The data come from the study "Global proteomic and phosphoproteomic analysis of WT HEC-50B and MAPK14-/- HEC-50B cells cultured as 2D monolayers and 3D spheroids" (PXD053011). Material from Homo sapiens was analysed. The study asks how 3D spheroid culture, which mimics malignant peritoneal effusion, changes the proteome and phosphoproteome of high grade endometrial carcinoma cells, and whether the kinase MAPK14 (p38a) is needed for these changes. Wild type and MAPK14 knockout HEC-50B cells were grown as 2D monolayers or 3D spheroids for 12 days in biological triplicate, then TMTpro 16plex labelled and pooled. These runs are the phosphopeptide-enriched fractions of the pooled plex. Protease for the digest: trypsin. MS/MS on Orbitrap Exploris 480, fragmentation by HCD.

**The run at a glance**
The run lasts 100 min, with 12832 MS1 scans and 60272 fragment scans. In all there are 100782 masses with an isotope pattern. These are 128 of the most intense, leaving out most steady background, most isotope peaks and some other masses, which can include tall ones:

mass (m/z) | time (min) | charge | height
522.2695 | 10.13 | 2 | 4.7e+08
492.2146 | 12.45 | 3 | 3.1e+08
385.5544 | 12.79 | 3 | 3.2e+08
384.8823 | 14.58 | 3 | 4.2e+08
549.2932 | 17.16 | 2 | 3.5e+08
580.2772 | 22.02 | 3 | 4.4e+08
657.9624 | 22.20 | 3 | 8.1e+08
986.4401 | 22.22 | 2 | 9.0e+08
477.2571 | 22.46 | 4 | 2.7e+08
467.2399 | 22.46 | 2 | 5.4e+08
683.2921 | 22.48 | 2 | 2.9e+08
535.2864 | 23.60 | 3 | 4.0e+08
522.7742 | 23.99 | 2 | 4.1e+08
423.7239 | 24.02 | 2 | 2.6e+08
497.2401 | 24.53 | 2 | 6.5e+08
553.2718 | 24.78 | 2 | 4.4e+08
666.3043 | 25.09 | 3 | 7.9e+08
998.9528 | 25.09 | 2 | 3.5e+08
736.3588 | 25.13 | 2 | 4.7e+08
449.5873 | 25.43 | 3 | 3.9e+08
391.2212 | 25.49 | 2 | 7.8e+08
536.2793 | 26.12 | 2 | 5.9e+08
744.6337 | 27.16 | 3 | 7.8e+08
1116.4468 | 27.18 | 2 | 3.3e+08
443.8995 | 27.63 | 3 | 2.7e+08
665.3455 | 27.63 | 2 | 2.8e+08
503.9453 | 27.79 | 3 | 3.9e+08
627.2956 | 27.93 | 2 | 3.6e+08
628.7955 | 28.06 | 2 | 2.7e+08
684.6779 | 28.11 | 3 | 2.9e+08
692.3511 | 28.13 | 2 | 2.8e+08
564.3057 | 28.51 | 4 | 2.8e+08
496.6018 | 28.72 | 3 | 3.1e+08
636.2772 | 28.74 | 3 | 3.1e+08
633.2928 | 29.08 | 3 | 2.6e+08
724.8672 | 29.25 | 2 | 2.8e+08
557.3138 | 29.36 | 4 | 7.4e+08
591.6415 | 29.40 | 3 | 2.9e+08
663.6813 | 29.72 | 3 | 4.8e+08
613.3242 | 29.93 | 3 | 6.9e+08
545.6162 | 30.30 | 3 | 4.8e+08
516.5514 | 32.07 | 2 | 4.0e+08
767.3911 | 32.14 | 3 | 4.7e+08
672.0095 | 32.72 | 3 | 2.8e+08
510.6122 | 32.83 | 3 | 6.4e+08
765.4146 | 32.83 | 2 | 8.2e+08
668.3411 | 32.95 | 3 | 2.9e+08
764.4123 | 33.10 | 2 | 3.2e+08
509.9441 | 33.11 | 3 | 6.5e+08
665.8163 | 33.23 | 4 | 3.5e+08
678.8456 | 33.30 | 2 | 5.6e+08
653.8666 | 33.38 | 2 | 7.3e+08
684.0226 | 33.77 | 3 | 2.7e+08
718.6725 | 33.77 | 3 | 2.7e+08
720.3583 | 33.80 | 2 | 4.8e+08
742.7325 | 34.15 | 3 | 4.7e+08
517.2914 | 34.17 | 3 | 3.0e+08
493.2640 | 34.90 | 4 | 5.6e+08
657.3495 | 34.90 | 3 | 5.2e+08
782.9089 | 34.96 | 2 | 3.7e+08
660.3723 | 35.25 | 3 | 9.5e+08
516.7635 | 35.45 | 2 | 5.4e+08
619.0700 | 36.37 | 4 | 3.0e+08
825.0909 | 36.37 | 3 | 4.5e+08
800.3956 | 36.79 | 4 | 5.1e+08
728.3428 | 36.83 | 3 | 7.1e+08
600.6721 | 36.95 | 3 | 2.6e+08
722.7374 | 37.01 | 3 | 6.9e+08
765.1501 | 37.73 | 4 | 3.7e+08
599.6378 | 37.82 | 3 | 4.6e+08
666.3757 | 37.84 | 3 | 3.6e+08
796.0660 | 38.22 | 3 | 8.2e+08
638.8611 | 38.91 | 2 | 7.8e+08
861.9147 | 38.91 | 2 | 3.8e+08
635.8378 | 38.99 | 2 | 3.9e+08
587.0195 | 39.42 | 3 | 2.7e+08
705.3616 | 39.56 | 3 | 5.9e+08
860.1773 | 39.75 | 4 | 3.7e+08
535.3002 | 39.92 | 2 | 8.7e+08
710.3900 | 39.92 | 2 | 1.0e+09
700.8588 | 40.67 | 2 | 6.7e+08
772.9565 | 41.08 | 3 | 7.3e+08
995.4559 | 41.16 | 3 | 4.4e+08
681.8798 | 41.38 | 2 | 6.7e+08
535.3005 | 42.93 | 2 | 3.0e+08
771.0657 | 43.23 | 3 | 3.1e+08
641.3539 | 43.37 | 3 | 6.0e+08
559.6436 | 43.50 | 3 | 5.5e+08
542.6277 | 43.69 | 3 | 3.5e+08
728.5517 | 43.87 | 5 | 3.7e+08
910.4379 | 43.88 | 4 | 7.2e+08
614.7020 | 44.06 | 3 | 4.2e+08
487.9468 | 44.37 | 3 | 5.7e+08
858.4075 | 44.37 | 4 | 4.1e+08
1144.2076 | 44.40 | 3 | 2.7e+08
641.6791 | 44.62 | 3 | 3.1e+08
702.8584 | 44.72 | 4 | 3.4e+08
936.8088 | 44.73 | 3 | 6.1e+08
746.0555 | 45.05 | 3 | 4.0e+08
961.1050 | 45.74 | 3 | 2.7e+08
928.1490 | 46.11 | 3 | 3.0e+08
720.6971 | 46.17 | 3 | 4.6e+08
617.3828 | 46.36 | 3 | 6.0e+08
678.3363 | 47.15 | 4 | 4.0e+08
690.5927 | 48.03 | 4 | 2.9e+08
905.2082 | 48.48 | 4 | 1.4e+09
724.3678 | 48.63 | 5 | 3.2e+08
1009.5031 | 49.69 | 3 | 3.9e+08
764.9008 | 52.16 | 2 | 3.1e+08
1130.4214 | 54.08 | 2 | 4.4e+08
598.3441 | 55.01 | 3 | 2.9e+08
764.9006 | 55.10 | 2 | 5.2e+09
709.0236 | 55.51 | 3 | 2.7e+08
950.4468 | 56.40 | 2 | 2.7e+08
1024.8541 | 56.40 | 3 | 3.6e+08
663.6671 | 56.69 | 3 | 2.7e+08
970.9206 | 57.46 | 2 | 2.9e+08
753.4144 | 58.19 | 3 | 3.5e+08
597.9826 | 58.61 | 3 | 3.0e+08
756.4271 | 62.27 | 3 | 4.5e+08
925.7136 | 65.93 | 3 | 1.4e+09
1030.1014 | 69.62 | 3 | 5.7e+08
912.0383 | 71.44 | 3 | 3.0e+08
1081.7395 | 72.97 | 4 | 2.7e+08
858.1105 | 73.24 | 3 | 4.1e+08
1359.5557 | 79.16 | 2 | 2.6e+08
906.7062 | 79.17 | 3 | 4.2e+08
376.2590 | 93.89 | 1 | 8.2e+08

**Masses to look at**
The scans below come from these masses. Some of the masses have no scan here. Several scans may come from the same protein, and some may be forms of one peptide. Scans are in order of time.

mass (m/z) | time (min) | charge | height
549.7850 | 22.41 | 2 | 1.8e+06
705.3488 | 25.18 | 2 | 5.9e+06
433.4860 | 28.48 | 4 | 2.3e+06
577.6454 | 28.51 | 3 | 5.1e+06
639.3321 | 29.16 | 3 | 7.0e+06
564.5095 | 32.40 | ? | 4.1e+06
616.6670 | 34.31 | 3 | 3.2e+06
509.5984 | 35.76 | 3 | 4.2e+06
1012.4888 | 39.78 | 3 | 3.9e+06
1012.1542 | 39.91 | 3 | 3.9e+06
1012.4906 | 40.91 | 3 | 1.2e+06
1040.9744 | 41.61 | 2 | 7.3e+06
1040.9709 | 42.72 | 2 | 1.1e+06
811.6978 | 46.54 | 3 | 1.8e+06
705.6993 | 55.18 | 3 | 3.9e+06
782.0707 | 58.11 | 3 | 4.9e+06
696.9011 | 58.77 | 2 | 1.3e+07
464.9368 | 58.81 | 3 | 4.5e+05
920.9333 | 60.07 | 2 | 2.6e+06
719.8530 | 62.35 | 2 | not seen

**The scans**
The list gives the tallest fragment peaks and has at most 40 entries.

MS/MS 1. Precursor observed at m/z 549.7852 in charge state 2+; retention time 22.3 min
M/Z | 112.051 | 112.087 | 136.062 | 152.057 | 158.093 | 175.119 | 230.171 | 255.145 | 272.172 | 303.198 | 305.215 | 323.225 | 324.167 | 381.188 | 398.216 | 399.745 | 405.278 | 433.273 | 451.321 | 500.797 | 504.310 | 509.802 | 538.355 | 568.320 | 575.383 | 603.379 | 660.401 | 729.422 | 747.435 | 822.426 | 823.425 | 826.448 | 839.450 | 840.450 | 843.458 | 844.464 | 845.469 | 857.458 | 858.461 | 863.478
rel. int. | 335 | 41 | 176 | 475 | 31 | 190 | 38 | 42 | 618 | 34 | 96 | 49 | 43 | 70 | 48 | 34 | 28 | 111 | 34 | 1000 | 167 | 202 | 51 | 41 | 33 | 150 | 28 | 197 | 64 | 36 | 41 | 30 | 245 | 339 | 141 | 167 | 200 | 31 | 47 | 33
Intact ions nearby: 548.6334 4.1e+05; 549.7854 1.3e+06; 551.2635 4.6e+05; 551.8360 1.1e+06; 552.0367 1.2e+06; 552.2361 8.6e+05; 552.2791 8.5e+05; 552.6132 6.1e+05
Putative peptide: [TMTpro]-QAVGS[Phospho]PR
Confidence in the match: confident, 99%
Annotated peaks: 500.797 p-H3PO4++; 272.172 y(2); 729.422 b(5)-H3PO4; 175.119 y(1); 504.310 b(2); 603.379 b(3); 433.273 b(1); 305.215 intact tag; 398.216 y(4)-H3PO4; 255.145 y(2)-NH3; 112.087 imm R-NH3; 568.320 y(6)-H3PO4; 575.383 a(3); 158.093 y(1)-NH3; 660.401 b(4); 405.278 a(1)

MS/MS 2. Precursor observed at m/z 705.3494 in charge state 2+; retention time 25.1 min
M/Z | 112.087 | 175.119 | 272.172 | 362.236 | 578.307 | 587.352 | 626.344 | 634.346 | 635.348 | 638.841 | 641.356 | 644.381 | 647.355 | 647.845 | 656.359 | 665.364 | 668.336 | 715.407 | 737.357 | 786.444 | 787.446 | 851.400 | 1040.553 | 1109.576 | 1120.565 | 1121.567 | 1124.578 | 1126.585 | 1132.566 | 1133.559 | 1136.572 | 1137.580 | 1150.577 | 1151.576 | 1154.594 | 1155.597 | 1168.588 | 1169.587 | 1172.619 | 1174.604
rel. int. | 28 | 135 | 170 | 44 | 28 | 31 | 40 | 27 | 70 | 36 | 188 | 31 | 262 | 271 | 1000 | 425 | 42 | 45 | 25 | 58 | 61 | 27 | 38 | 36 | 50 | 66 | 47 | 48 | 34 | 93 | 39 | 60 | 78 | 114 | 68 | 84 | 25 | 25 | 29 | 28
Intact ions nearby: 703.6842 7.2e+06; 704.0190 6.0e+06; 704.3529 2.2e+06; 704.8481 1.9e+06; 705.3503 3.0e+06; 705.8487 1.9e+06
Putative peptide: [TMTpro]-RNS[Phospho]SFSTAR
Confidence in the match: probable, 95%
Annotated peaks: 656.359 p-H3PO4++; 175.119 y(1); 1137.580 b(8)-H3PO4; 668.336 y(6); 644.381 b(3)-H3PO4; 112.087 imm R-NH3; 851.400 y(8)-H3PO4; 737.357 y(7)-H3PO4

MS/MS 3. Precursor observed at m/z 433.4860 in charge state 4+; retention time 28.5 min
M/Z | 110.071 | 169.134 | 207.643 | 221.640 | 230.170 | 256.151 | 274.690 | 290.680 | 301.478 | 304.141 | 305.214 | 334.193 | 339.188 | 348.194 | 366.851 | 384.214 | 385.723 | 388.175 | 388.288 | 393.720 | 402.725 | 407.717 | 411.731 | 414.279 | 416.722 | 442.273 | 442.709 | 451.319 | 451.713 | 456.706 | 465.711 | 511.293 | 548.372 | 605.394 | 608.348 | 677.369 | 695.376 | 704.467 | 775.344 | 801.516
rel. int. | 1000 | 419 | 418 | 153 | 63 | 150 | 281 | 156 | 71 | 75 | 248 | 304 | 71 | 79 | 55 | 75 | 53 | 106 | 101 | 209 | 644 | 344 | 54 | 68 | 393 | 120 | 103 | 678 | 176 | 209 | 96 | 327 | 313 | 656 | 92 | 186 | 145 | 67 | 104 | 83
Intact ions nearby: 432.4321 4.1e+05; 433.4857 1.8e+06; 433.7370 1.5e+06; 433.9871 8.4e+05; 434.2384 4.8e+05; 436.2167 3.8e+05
Putative peptide: [TMTpro]-HS[Phospho]PSHPVGPK[TMTpro]
Confidence in the match: confident, 99%
Annotated peaks: 110.071 imm H; 451.319 y(1); 605.394 y(3); 416.722 b(5)-H3PO4++; 511.293 b(2)-H3PO4; 548.372 y(2); 274.690 y(2)++; 305.214 intact tag; 456.706 b(5)-H2O++; 221.640 b(1)++; 256.151 b(2)-H3PO4++; 695.376 b(4)-H3PO4; 442.273 b(1); 388.175 b(4)-H2O++; 775.344 b(4)-H2O; 465.711 b(5)++; 608.348 b(3)-H3PO4; 801.516 y(5); 348.194 b(4)-H3PO4++; 414.279 a(1); 704.467 y(4)

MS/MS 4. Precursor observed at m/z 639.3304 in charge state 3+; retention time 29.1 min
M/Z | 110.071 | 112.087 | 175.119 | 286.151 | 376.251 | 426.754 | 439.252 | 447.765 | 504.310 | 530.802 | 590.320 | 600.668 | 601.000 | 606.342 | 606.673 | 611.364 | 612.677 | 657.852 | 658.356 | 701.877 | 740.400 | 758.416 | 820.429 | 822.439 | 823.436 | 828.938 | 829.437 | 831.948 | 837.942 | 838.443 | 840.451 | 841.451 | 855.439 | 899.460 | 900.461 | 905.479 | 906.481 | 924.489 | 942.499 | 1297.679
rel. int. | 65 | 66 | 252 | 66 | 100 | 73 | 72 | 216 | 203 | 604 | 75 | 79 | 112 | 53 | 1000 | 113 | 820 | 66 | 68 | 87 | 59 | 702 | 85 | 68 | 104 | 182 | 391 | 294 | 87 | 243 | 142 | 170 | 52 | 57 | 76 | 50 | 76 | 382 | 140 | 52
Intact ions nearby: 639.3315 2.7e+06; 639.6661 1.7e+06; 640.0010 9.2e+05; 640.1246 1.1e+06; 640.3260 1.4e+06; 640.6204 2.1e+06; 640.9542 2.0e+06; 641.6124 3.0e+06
Putative peptide: [TMTpro]-AQPHRPS[Phospho]PASSLQR
Confidence in the match: confident, 99%
Annotated peaks: 606.673 p-H3PO4+++; 758.416 y(7); 530.802 b(7)-H3PO4++; 924.489 y(9)-H3PO4; 175.119 y(1); 447.765 b(5)++; 504.310 b(2); 376.251 b(1); 701.877 b(11)-H3PO4++; 590.320 y(5); 439.252 b(5)-NH3++; 658.356 b(10)-H3PO4++; 112.087 imm R-NH3; 657.852 y(12)-H3PO4++; 286.151 y(2)-NH3; 110.071 imm H; 740.400 y(7)-H2O

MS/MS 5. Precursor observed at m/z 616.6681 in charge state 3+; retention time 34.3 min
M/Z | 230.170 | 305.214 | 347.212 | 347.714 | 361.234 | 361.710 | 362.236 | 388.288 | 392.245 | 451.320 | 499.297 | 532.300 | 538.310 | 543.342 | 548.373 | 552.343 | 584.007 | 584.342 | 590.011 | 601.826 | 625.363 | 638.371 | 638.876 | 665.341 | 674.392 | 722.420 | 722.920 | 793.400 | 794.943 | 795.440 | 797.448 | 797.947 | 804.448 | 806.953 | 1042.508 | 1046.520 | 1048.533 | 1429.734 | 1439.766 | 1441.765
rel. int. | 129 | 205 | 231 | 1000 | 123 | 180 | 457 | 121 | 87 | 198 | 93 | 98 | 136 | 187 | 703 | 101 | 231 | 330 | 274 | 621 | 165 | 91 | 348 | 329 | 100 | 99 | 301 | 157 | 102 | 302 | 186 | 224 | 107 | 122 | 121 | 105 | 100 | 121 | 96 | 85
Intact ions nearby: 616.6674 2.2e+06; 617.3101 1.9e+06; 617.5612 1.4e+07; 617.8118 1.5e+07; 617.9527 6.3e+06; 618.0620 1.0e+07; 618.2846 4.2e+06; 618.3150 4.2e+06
Putative peptide: [TMTpro]-SASDAGIRGT[Phospho]PK[TMTpro]
Confidence in the match: probable, 90%
Annotated peaks: 548.373 y(2); 601.826 b(10)-H3PO4++; 584.342 p-H3PO4+++ 13C; 665.341 b(4); 584.007 p-H3PO4+++; 305.214 intact tag; 451.320 y(1); 543.342 y(8)-H3PO4++; 793.400 b(6); 532.300 b(3)-H2O; 392.245 b(1)

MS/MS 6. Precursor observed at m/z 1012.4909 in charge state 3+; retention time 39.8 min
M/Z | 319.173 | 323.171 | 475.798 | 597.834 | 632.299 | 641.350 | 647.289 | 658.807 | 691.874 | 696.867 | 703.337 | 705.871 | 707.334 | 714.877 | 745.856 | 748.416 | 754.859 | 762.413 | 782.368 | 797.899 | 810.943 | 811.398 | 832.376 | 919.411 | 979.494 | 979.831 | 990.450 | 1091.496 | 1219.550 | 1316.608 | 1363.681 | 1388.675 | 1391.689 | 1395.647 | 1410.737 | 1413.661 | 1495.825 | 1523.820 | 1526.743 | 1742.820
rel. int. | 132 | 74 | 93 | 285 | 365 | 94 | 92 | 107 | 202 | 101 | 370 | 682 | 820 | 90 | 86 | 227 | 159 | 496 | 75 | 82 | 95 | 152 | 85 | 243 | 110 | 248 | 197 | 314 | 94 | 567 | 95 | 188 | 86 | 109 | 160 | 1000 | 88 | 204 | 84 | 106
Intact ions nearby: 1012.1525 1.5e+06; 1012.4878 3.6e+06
Putative peptide: [TMTpro]-GSK[TMTpro]S[Phospho]EDSELPPQTASEAPSEGSR selected as M+1
Confidence in the match: possible, 55%
Runners-up: [TMTpro]-GS[Phospho]K[TMTpro]SEDSELPPQTASEAPSEGSR selected as M+1, possible, 40%
Annotated peaks, assuming the first: 1413.661 y(14); 707.334 y(14)++; 705.871 b(8)-H3PO4++; 1316.608 y(13); 762.413 b(9)-H3PO4++; 703.337 y(7); 632.299 y(6); 1091.496 y(11); 597.834 b(6)-H3PO4++; 979.831 p-H3PO4+++ 13C; 919.411 y(9); 1523.820 b(9)-H3PO4; 990.450 y(10); 1410.737 b(8)-H3PO4; 754.859 b(8)++; 811.398 b(9)++; 319.173 y(3); 979.494 p-H3PO4+++; 1395.647 y(14)-H2O; 658.807 y(13)++; 1742.820 y(17); 810.943 b(10)-H3PO4++; 1219.550 y(12); 641.350 b(7)-H3PO4++; 475.798 b(4)-H3PO4++; 745.856 b(8)-H2O++; 832.376 y(8); 1526.743 y(15); 323.171 int. PPQ

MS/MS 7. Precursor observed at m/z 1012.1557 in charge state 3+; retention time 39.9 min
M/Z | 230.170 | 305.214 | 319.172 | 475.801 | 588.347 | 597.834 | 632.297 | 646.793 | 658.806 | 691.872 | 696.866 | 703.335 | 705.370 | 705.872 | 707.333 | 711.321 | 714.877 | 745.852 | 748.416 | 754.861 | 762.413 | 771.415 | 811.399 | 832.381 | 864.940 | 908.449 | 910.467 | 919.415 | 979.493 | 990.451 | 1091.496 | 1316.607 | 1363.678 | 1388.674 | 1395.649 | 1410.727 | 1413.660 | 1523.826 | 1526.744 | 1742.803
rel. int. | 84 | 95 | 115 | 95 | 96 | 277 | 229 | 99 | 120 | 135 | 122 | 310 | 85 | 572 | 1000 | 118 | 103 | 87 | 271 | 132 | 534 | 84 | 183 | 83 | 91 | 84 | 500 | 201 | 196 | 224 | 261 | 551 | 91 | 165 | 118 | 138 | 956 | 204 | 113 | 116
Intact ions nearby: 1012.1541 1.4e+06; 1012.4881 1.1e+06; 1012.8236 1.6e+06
Putative peptide: [TMTpro]-GSK[TMTpro]S[Phospho]EDSELPPQTASEAPSEGSR
Confidence in the match: possible, 55%
Runners-up: [TMTpro]-GS[Phospho]K[TMTpro]SEDSELPPQTASEAPSEGSR, possible, 45%
Annotated peaks, assuming the first: 707.333 y(14)++; 1413.660 y(14); 705.872 b(8)-H3PO4++; 1316.607 y(13); 762.413 b(9)-H3PO4++; 703.335 y(7); 597.834 b(6)-H3PO4++; 1091.496 y(11); 632.297 y(6); 990.451 y(10); 1523.826 b(9)-H3PO4; 919.415 y(9); 979.493 p-H3PO4+++; 811.399 b(9)++; 1410.727 b(8)-H3PO4; 754.861 b(8)++; 658.806 y(13)++; 1395.649 y(14)-H2O; 1742.803 y(17); 319.172 y(3); 1526.744 y(15); 305.214 intact tag; 475.801 b(4)-H3PO4++; 745.852 b(8)-H2O++; 908.449 b(11)++; 832.381 y(8)

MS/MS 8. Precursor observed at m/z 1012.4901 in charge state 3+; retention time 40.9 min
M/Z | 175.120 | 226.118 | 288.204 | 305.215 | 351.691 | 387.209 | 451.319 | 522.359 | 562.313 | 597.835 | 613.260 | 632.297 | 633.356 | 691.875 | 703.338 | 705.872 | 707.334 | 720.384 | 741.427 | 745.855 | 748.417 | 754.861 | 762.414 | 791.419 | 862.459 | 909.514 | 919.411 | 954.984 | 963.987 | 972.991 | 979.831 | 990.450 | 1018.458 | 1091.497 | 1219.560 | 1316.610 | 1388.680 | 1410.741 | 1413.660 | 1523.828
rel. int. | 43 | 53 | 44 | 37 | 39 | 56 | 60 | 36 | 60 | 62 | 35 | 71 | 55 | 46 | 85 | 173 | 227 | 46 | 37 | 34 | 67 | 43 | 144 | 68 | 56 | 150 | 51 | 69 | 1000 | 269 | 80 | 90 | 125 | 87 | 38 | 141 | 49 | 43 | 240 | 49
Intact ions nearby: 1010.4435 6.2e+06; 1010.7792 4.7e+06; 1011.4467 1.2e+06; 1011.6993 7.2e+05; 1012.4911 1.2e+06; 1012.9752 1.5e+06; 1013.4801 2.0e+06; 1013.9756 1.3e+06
Putative peptide: [TMTpro]-GSK[TMTpro]S[Phospho]EDSELPPQTASEAPSEGSR selected as M+1
Confidence in the match: possible, 55%
Runners-up: [TMTpro]-GS[Phospho]K[TMTpro]SEDSELPPQTASEAPSEGSR selected as M+1, possible, 40%
Annotated peaks, assuming the first: 1413.660 y(14); 707.334 y(14)++; 705.872 b(8)-H3PO4++; 762.414 b(9)-H3PO4++; 1316.610 y(13); 990.450 y(10); 1091.497 y(11); 703.338 y(7); 632.297 y(6); 597.835 b(6)-H3PO4++; 226.118 int. PQ; 919.411 y(9); 1523.828 b(9)-H3PO4; 1410.741 b(8)-H3PO4; 175.120 y(1); 754.861 b(8)++; 1219.560 y(12); 305.215 intact tag; 745.855 b(8)-H2O++

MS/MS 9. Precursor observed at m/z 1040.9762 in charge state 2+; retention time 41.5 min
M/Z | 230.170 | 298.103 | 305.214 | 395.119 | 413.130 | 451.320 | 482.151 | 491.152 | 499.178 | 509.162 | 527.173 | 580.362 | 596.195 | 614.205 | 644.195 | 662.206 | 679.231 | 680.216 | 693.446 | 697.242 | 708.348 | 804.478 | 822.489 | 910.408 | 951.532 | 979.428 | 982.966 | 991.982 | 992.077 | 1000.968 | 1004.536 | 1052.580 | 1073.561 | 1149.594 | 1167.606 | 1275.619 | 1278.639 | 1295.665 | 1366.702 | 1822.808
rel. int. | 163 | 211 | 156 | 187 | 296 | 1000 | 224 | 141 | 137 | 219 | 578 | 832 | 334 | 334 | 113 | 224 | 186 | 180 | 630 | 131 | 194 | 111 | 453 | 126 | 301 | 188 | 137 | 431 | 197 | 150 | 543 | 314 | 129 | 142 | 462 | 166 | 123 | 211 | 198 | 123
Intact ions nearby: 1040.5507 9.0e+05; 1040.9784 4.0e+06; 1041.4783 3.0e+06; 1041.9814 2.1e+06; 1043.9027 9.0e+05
Putative peptide: [TMTpro]-GSSGDSDS[Phospho]PGSSSLSLTR
Confidence in the match: possible, 60%
Runners-up: something else, possible, 40%
Annotated peaks: 1004.536 y(10); 991.982 p-H3PO4++; 708.348 b(5); 979.428 b(8)-H3PO4; 1275.619 y(13)-H3PO4; 305.214 intact tag; 1073.561 y(11)-H3PO4; 910.408 b(7)

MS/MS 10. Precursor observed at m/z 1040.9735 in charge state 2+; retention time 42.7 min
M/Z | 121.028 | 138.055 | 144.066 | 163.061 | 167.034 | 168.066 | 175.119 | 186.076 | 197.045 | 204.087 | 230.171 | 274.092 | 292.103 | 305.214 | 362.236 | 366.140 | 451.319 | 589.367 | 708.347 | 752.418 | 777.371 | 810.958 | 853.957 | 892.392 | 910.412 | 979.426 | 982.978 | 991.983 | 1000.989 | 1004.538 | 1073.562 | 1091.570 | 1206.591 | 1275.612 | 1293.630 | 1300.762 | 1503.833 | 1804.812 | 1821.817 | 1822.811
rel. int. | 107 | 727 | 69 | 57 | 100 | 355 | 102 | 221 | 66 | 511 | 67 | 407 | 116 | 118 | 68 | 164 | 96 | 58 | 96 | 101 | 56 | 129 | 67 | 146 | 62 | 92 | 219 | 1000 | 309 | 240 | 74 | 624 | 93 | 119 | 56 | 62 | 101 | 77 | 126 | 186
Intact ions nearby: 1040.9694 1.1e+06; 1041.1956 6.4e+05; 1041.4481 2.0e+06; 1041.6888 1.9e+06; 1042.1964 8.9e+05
Putative peptide: [TMTpro]-GSSGDS[Phospho]DSPGSSSLSLTR
Confidence in the match: likely, 70%
Runners-up: [TMTpro]-GSSGDSDS[Phospho]PGSSSLSLTR, unlikely, 10%; [TMTpro]-GSS[Phospho]GDSDSPGSSSLSLTR, unlikely, 5%; something else, unlikely, 15%
Annotated peaks, assuming the first: 991.983 p-H3PO4++; 1091.570 y(11); 1004.538 y(10); 892.392 b(7)-H3PO4; 1275.612 y(13)-H3PO4; 305.214 intact tag; 175.119 y(1); 708.347 b(5); 1206.591 y(12); 979.426 b(8)-H3PO4; 1073.562 y(11)-H2O; 362.236 b(1); 589.367 y(5); 777.371 b(6)-H3PO4

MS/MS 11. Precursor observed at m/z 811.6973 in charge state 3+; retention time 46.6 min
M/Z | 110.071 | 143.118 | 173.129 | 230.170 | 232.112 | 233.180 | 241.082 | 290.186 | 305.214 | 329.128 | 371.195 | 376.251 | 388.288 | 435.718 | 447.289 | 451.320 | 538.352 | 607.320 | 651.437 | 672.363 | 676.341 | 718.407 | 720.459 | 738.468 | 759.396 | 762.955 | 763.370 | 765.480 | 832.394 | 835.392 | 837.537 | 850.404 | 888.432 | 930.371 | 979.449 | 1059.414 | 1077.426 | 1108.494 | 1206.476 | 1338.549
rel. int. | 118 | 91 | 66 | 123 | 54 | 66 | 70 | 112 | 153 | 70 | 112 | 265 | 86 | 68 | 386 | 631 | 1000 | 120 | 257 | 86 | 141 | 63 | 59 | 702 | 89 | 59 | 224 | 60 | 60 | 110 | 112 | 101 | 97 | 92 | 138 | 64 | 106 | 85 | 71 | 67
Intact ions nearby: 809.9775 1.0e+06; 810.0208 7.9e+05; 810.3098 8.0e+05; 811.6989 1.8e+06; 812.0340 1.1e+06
Putative peptide: [TMTpro]-AAC[Carbamidomethyl]S[Phospho]SSEEDDC[Carbamidomethyl]VSLSK[TMTpro]
Confidence in the match: likely, 75%
Runners-up: [TMTpro]-AAC[Carbamidomethyl]SS[Phospho]SEEDDC[Carbamidomethyl]VSLSK[TMTpro], unlikely, 20%
Annotated peaks, assuming the first: 538.352 y(2); 738.468 y(4); 451.320 y(1); 447.289 b(2); 376.251 b(1); 651.437 y(3); 763.370 b(5)-H3PO4; 305.214 intact tag; 676.341 b(4)-H3PO4; 979.449 b(7)-H3PO4; 607.320 b(3); 837.537 y(5); 1077.426 b(7); 850.404 b(6)-H3PO4; 930.371 b(6)-H2O; 1108.494 b(8)-H3PO4; 1206.476 b(8); 1338.549 b(10)-H3PO4; 1059.414 b(7)-H2O; 720.459 y(4)-H2O

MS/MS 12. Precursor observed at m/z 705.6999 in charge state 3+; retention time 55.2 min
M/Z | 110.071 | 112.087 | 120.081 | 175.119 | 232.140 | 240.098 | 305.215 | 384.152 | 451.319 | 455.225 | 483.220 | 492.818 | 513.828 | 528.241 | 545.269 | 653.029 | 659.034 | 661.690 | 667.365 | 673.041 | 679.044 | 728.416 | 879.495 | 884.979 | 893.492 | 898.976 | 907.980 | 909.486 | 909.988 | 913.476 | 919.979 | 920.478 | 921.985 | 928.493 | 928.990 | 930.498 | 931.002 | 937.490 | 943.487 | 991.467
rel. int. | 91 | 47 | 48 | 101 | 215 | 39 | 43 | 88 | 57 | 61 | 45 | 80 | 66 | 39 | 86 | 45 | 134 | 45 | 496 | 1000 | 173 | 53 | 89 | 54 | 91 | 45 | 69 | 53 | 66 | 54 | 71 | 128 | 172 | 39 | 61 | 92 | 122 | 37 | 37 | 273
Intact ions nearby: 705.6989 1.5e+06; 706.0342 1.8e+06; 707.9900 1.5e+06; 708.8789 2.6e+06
Putative peptide: [TMTpro]-LRLS[Phospho]NRPAFMPSEGR
Confidence in the match: probable, 90%
Annotated peaks: 673.041 p-H3PO4+++; 991.467 y(9); 232.140 y(2); 921.985 b(14)-H3PO4++; 175.119 y(1); 893.492 b(13)-H3PO4++; 545.269 y(5); 513.828 b(6)-H3PO4++; 120.081 imm F; 112.087 imm R-NH3; 305.215 intact tag; 528.241 y(5)-NH3

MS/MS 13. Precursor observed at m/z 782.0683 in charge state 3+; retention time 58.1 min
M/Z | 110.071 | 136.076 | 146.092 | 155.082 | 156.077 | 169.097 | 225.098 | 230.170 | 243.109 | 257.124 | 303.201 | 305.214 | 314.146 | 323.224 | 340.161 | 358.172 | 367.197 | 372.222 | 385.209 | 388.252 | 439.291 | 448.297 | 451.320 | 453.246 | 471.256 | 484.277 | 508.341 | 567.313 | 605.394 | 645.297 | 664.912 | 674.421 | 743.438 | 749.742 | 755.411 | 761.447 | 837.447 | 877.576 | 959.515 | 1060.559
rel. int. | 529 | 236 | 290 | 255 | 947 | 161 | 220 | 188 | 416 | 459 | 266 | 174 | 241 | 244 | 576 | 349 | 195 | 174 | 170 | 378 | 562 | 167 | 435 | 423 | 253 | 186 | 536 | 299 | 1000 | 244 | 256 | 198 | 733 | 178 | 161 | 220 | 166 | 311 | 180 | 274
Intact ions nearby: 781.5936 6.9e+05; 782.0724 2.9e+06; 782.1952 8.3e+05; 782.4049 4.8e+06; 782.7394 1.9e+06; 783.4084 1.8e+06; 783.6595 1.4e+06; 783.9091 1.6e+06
Putative peptide: [TMTpro]-K[TMTpro]AS[Phospho]PPSGLWSPAYASH
Confidence in the match: likely, 80%
Runners-up: something else, unlikely, 20%
Annotated peaks: 156.077 y(1); 439.291 b(3)-H3PO4++; 110.071 imm H; 243.109 y(2); 877.576 b(3)-H3PO4; 664.912 b(8)-H3PO4++; 645.297 y(6); 314.146 y(3); 136.076 imm Y; 225.098 y(2)-H2O; 305.214 intact tag

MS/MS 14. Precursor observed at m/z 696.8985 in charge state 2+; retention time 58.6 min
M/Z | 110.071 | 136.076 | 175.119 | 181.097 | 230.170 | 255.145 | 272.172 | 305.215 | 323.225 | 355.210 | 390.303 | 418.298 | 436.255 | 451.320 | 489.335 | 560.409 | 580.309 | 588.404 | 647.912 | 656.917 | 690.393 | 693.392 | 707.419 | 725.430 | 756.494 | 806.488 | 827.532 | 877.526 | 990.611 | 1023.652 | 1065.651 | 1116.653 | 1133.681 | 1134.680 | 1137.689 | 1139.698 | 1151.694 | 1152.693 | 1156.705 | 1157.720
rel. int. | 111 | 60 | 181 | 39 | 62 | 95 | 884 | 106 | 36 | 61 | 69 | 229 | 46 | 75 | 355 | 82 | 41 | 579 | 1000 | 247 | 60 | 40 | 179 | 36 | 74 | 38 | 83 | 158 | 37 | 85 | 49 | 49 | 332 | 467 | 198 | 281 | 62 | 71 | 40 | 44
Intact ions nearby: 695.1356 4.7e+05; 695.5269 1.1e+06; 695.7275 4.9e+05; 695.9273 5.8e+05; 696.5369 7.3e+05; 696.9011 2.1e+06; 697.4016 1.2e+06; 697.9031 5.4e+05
Putative peptide: [TMTpro]-LAVPAALT[Phospho]PR
Confidence in the match: confident, 99%
Annotated peaks: 647.912 p-H3PO4++; 272.172 y(2); 588.404 b(3); 489.335 b(2); 418.298 b(1); 175.119 y(1); 707.419 y(7)-H3PO4; 877.526 y(9)-H3PO4; 305.215 intact tag; 255.145 y(2)-NH3; 1023.652 b(8)-H3PO4; 827.532 b(6); 560.409 a(3); 756.494 b(5); 390.303 a(1); 355.210 y(3)-H3PO4; 806.488 y(8)-H3PO4

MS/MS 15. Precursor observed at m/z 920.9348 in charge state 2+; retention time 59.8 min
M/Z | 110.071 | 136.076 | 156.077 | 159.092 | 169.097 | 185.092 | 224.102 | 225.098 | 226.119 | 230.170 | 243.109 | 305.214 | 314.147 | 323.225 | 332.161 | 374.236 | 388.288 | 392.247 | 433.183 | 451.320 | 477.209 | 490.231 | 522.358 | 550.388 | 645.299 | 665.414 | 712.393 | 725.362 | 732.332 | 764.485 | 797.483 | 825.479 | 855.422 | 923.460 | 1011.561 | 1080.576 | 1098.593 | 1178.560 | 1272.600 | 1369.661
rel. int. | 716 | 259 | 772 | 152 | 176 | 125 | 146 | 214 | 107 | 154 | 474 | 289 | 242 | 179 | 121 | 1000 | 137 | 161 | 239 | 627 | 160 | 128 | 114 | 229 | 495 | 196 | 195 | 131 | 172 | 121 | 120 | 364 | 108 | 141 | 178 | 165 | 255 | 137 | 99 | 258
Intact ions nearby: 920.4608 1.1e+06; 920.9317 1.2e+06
Putative peptide: [TMTpro]-S[Phospho]PPSGLWSPAYASH
Confidence in the match: confident, 98%
Annotated peaks: 156.077 y(1); 110.071 imm H; 645.299 y(6); 243.109 y(2); 825.479 b(6)-H3PO4; 305.214 intact tag; 136.076 imm Y; 1369.661 y(13); 1098.593 b(8)-H3PO4; 314.147 y(3); 225.098 y(2)-H2O; 712.393 b(5)-H3PO4; 1011.561 b(7)-H3PO4; 169.097 int. PA; 732.332 y(7); 477.209 y(4); 159.092 imm W; 923.460 b(6); 1178.560 b(8)-H2O; 490.231 int. PAYAS; 185.092 int. PS; 332.161 int. PAY; 1272.600 y(12)

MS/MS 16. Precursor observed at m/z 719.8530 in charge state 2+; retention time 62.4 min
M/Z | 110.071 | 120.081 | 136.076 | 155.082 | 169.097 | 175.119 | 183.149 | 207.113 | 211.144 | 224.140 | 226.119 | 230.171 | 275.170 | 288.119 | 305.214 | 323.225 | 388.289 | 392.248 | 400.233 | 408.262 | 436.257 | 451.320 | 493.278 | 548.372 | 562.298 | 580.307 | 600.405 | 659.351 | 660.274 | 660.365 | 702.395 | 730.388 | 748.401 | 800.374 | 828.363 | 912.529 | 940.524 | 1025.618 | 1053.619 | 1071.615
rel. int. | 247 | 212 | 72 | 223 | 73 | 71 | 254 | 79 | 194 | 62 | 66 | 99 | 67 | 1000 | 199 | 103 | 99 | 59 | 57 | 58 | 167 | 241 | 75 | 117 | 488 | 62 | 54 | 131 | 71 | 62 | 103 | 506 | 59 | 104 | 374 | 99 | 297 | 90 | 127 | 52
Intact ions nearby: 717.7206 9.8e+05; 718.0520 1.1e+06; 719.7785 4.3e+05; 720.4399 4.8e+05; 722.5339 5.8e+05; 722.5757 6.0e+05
Putative peptide: [TMTpro]-MGS[Phospho]PAPLLPGD
Confidence in the match: confident, 99%
Annotated peaks: 288.119 y(3); 730.388 b(5)-H3PO4; 562.298 b(3)-H3PO4; 828.363 b(5); 940.524 b(7)-H3PO4; 183.149 int. PL-CO; 155.082 int. PG; 305.214 intact tag; 211.144 int. PL; 436.257 b(1); 659.351 b(4)-H3PO4; 1053.619 b(8)-H3PO4; 800.374 a(5); 493.278 b(2); 169.097 int. PA; 660.274 b(3); 408.262 a(1)

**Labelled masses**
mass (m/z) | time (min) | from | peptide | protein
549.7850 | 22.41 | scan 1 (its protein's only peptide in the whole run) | [TMTpro]-QAVGS[Phospho]PR | SHPRH (rests on one peptide)
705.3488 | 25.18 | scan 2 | [TMTpro]-RNS[Phospho]SFSTAR | SH3PXD2A
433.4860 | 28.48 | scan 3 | [TMTpro]-HS[Phospho]PSHPVGPK[TMTpro] | TNRC6B
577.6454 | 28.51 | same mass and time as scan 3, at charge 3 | [TMTpro]-HS[Phospho]PSHPVGPK[TMTpro] | TNRC6B
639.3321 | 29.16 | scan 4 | [TMTpro]-AQPHRPS[Phospho]PASSLQR | SH3PXD2A
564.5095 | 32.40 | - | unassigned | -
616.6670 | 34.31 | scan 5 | [TMTpro]-SASDAGIRGT[Phospho]PK[TMTpro] | SH3PXD2A
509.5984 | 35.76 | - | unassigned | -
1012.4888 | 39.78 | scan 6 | [TMTpro]-GSK[TMTpro]S[Phospho]EDSELPPQTASEAPSEGSR selected as M+1 (site uncertain) | SH3PXD2A
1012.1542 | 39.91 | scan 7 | [TMTpro]-GSK[TMTpro]S[Phospho]EDSELPPQTASEAPSEGSR (site uncertain) | SH3PXD2A
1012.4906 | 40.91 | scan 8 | [TMTpro]-GSK[TMTpro]S[Phospho]EDSELPPQTASEAPSEGSR selected as M+1 (site uncertain) | SH3PXD2A
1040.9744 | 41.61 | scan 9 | [TMTpro]-GSSGDSDS[Phospho]PGSSSLSLTR (uncertain) | SH3PXD2A, if the peptide is right
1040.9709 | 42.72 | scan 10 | [TMTpro]-GSSGDS[Phospho]DSPGSSSLSLTR (site uncertain) | SH3PXD2A
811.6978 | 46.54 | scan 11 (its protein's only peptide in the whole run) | [TMTpro]-AAC[Carbamidomethyl]S[Phospho]SSEEDDC[Carbamidomethyl]VSLSK[TMTpro] (site uncertain) | MTFR1L (rests on one peptide)
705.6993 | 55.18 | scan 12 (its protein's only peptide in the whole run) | [TMTpro]-LRLS[Phospho]NRPAFMPSEGR | ACTN1 (rests on one peptide)
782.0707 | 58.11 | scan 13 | [TMTpro]-K[TMTpro]AS[Phospho]PPSGLWSPAYASH (uncertain) | NUP210, if the peptide is right
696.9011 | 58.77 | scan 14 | [TMTpro]-LAVPAALT[Phospho]PR | NUP210
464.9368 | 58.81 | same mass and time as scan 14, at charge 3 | [TMTpro]-LAVPAALT[Phospho]PR | NUP210
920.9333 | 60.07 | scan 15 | [TMTpro]-S[Phospho]PPSGLWSPAYASH | NUP210
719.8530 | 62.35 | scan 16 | [TMTpro]-MGS[Phospho]PAPLLPGD | TNRC6B

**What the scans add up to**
- Scans 2, 4, 5, 6, 7, 8 and 10: 5 peptides of SH3 and PX domain-containing protein 2A (SH3PXD2A, Q5TCZ1). These scans cover residues 587-600, 637-654, 722-733, 794-816 and 1014-1022 of its 1133 residues. Scan 9 may belong here too.
- Scans 3 and 16: 2 peptides of Trinucleotide repeat-containing gene 6B protein (TNRC6B, Q9UPQ9). These scans cover residues 1335-1344 and 1814-1824 of its 1833 residues.
- Scans 14 and 15: 2 peptides of Nuclear pore membrane glycoprotein 210 (NUP210, Q8TEM1). These scans cover residues 1837-1846 and 1874-1887 of its 1887 residues. Scan 13 may belong here too.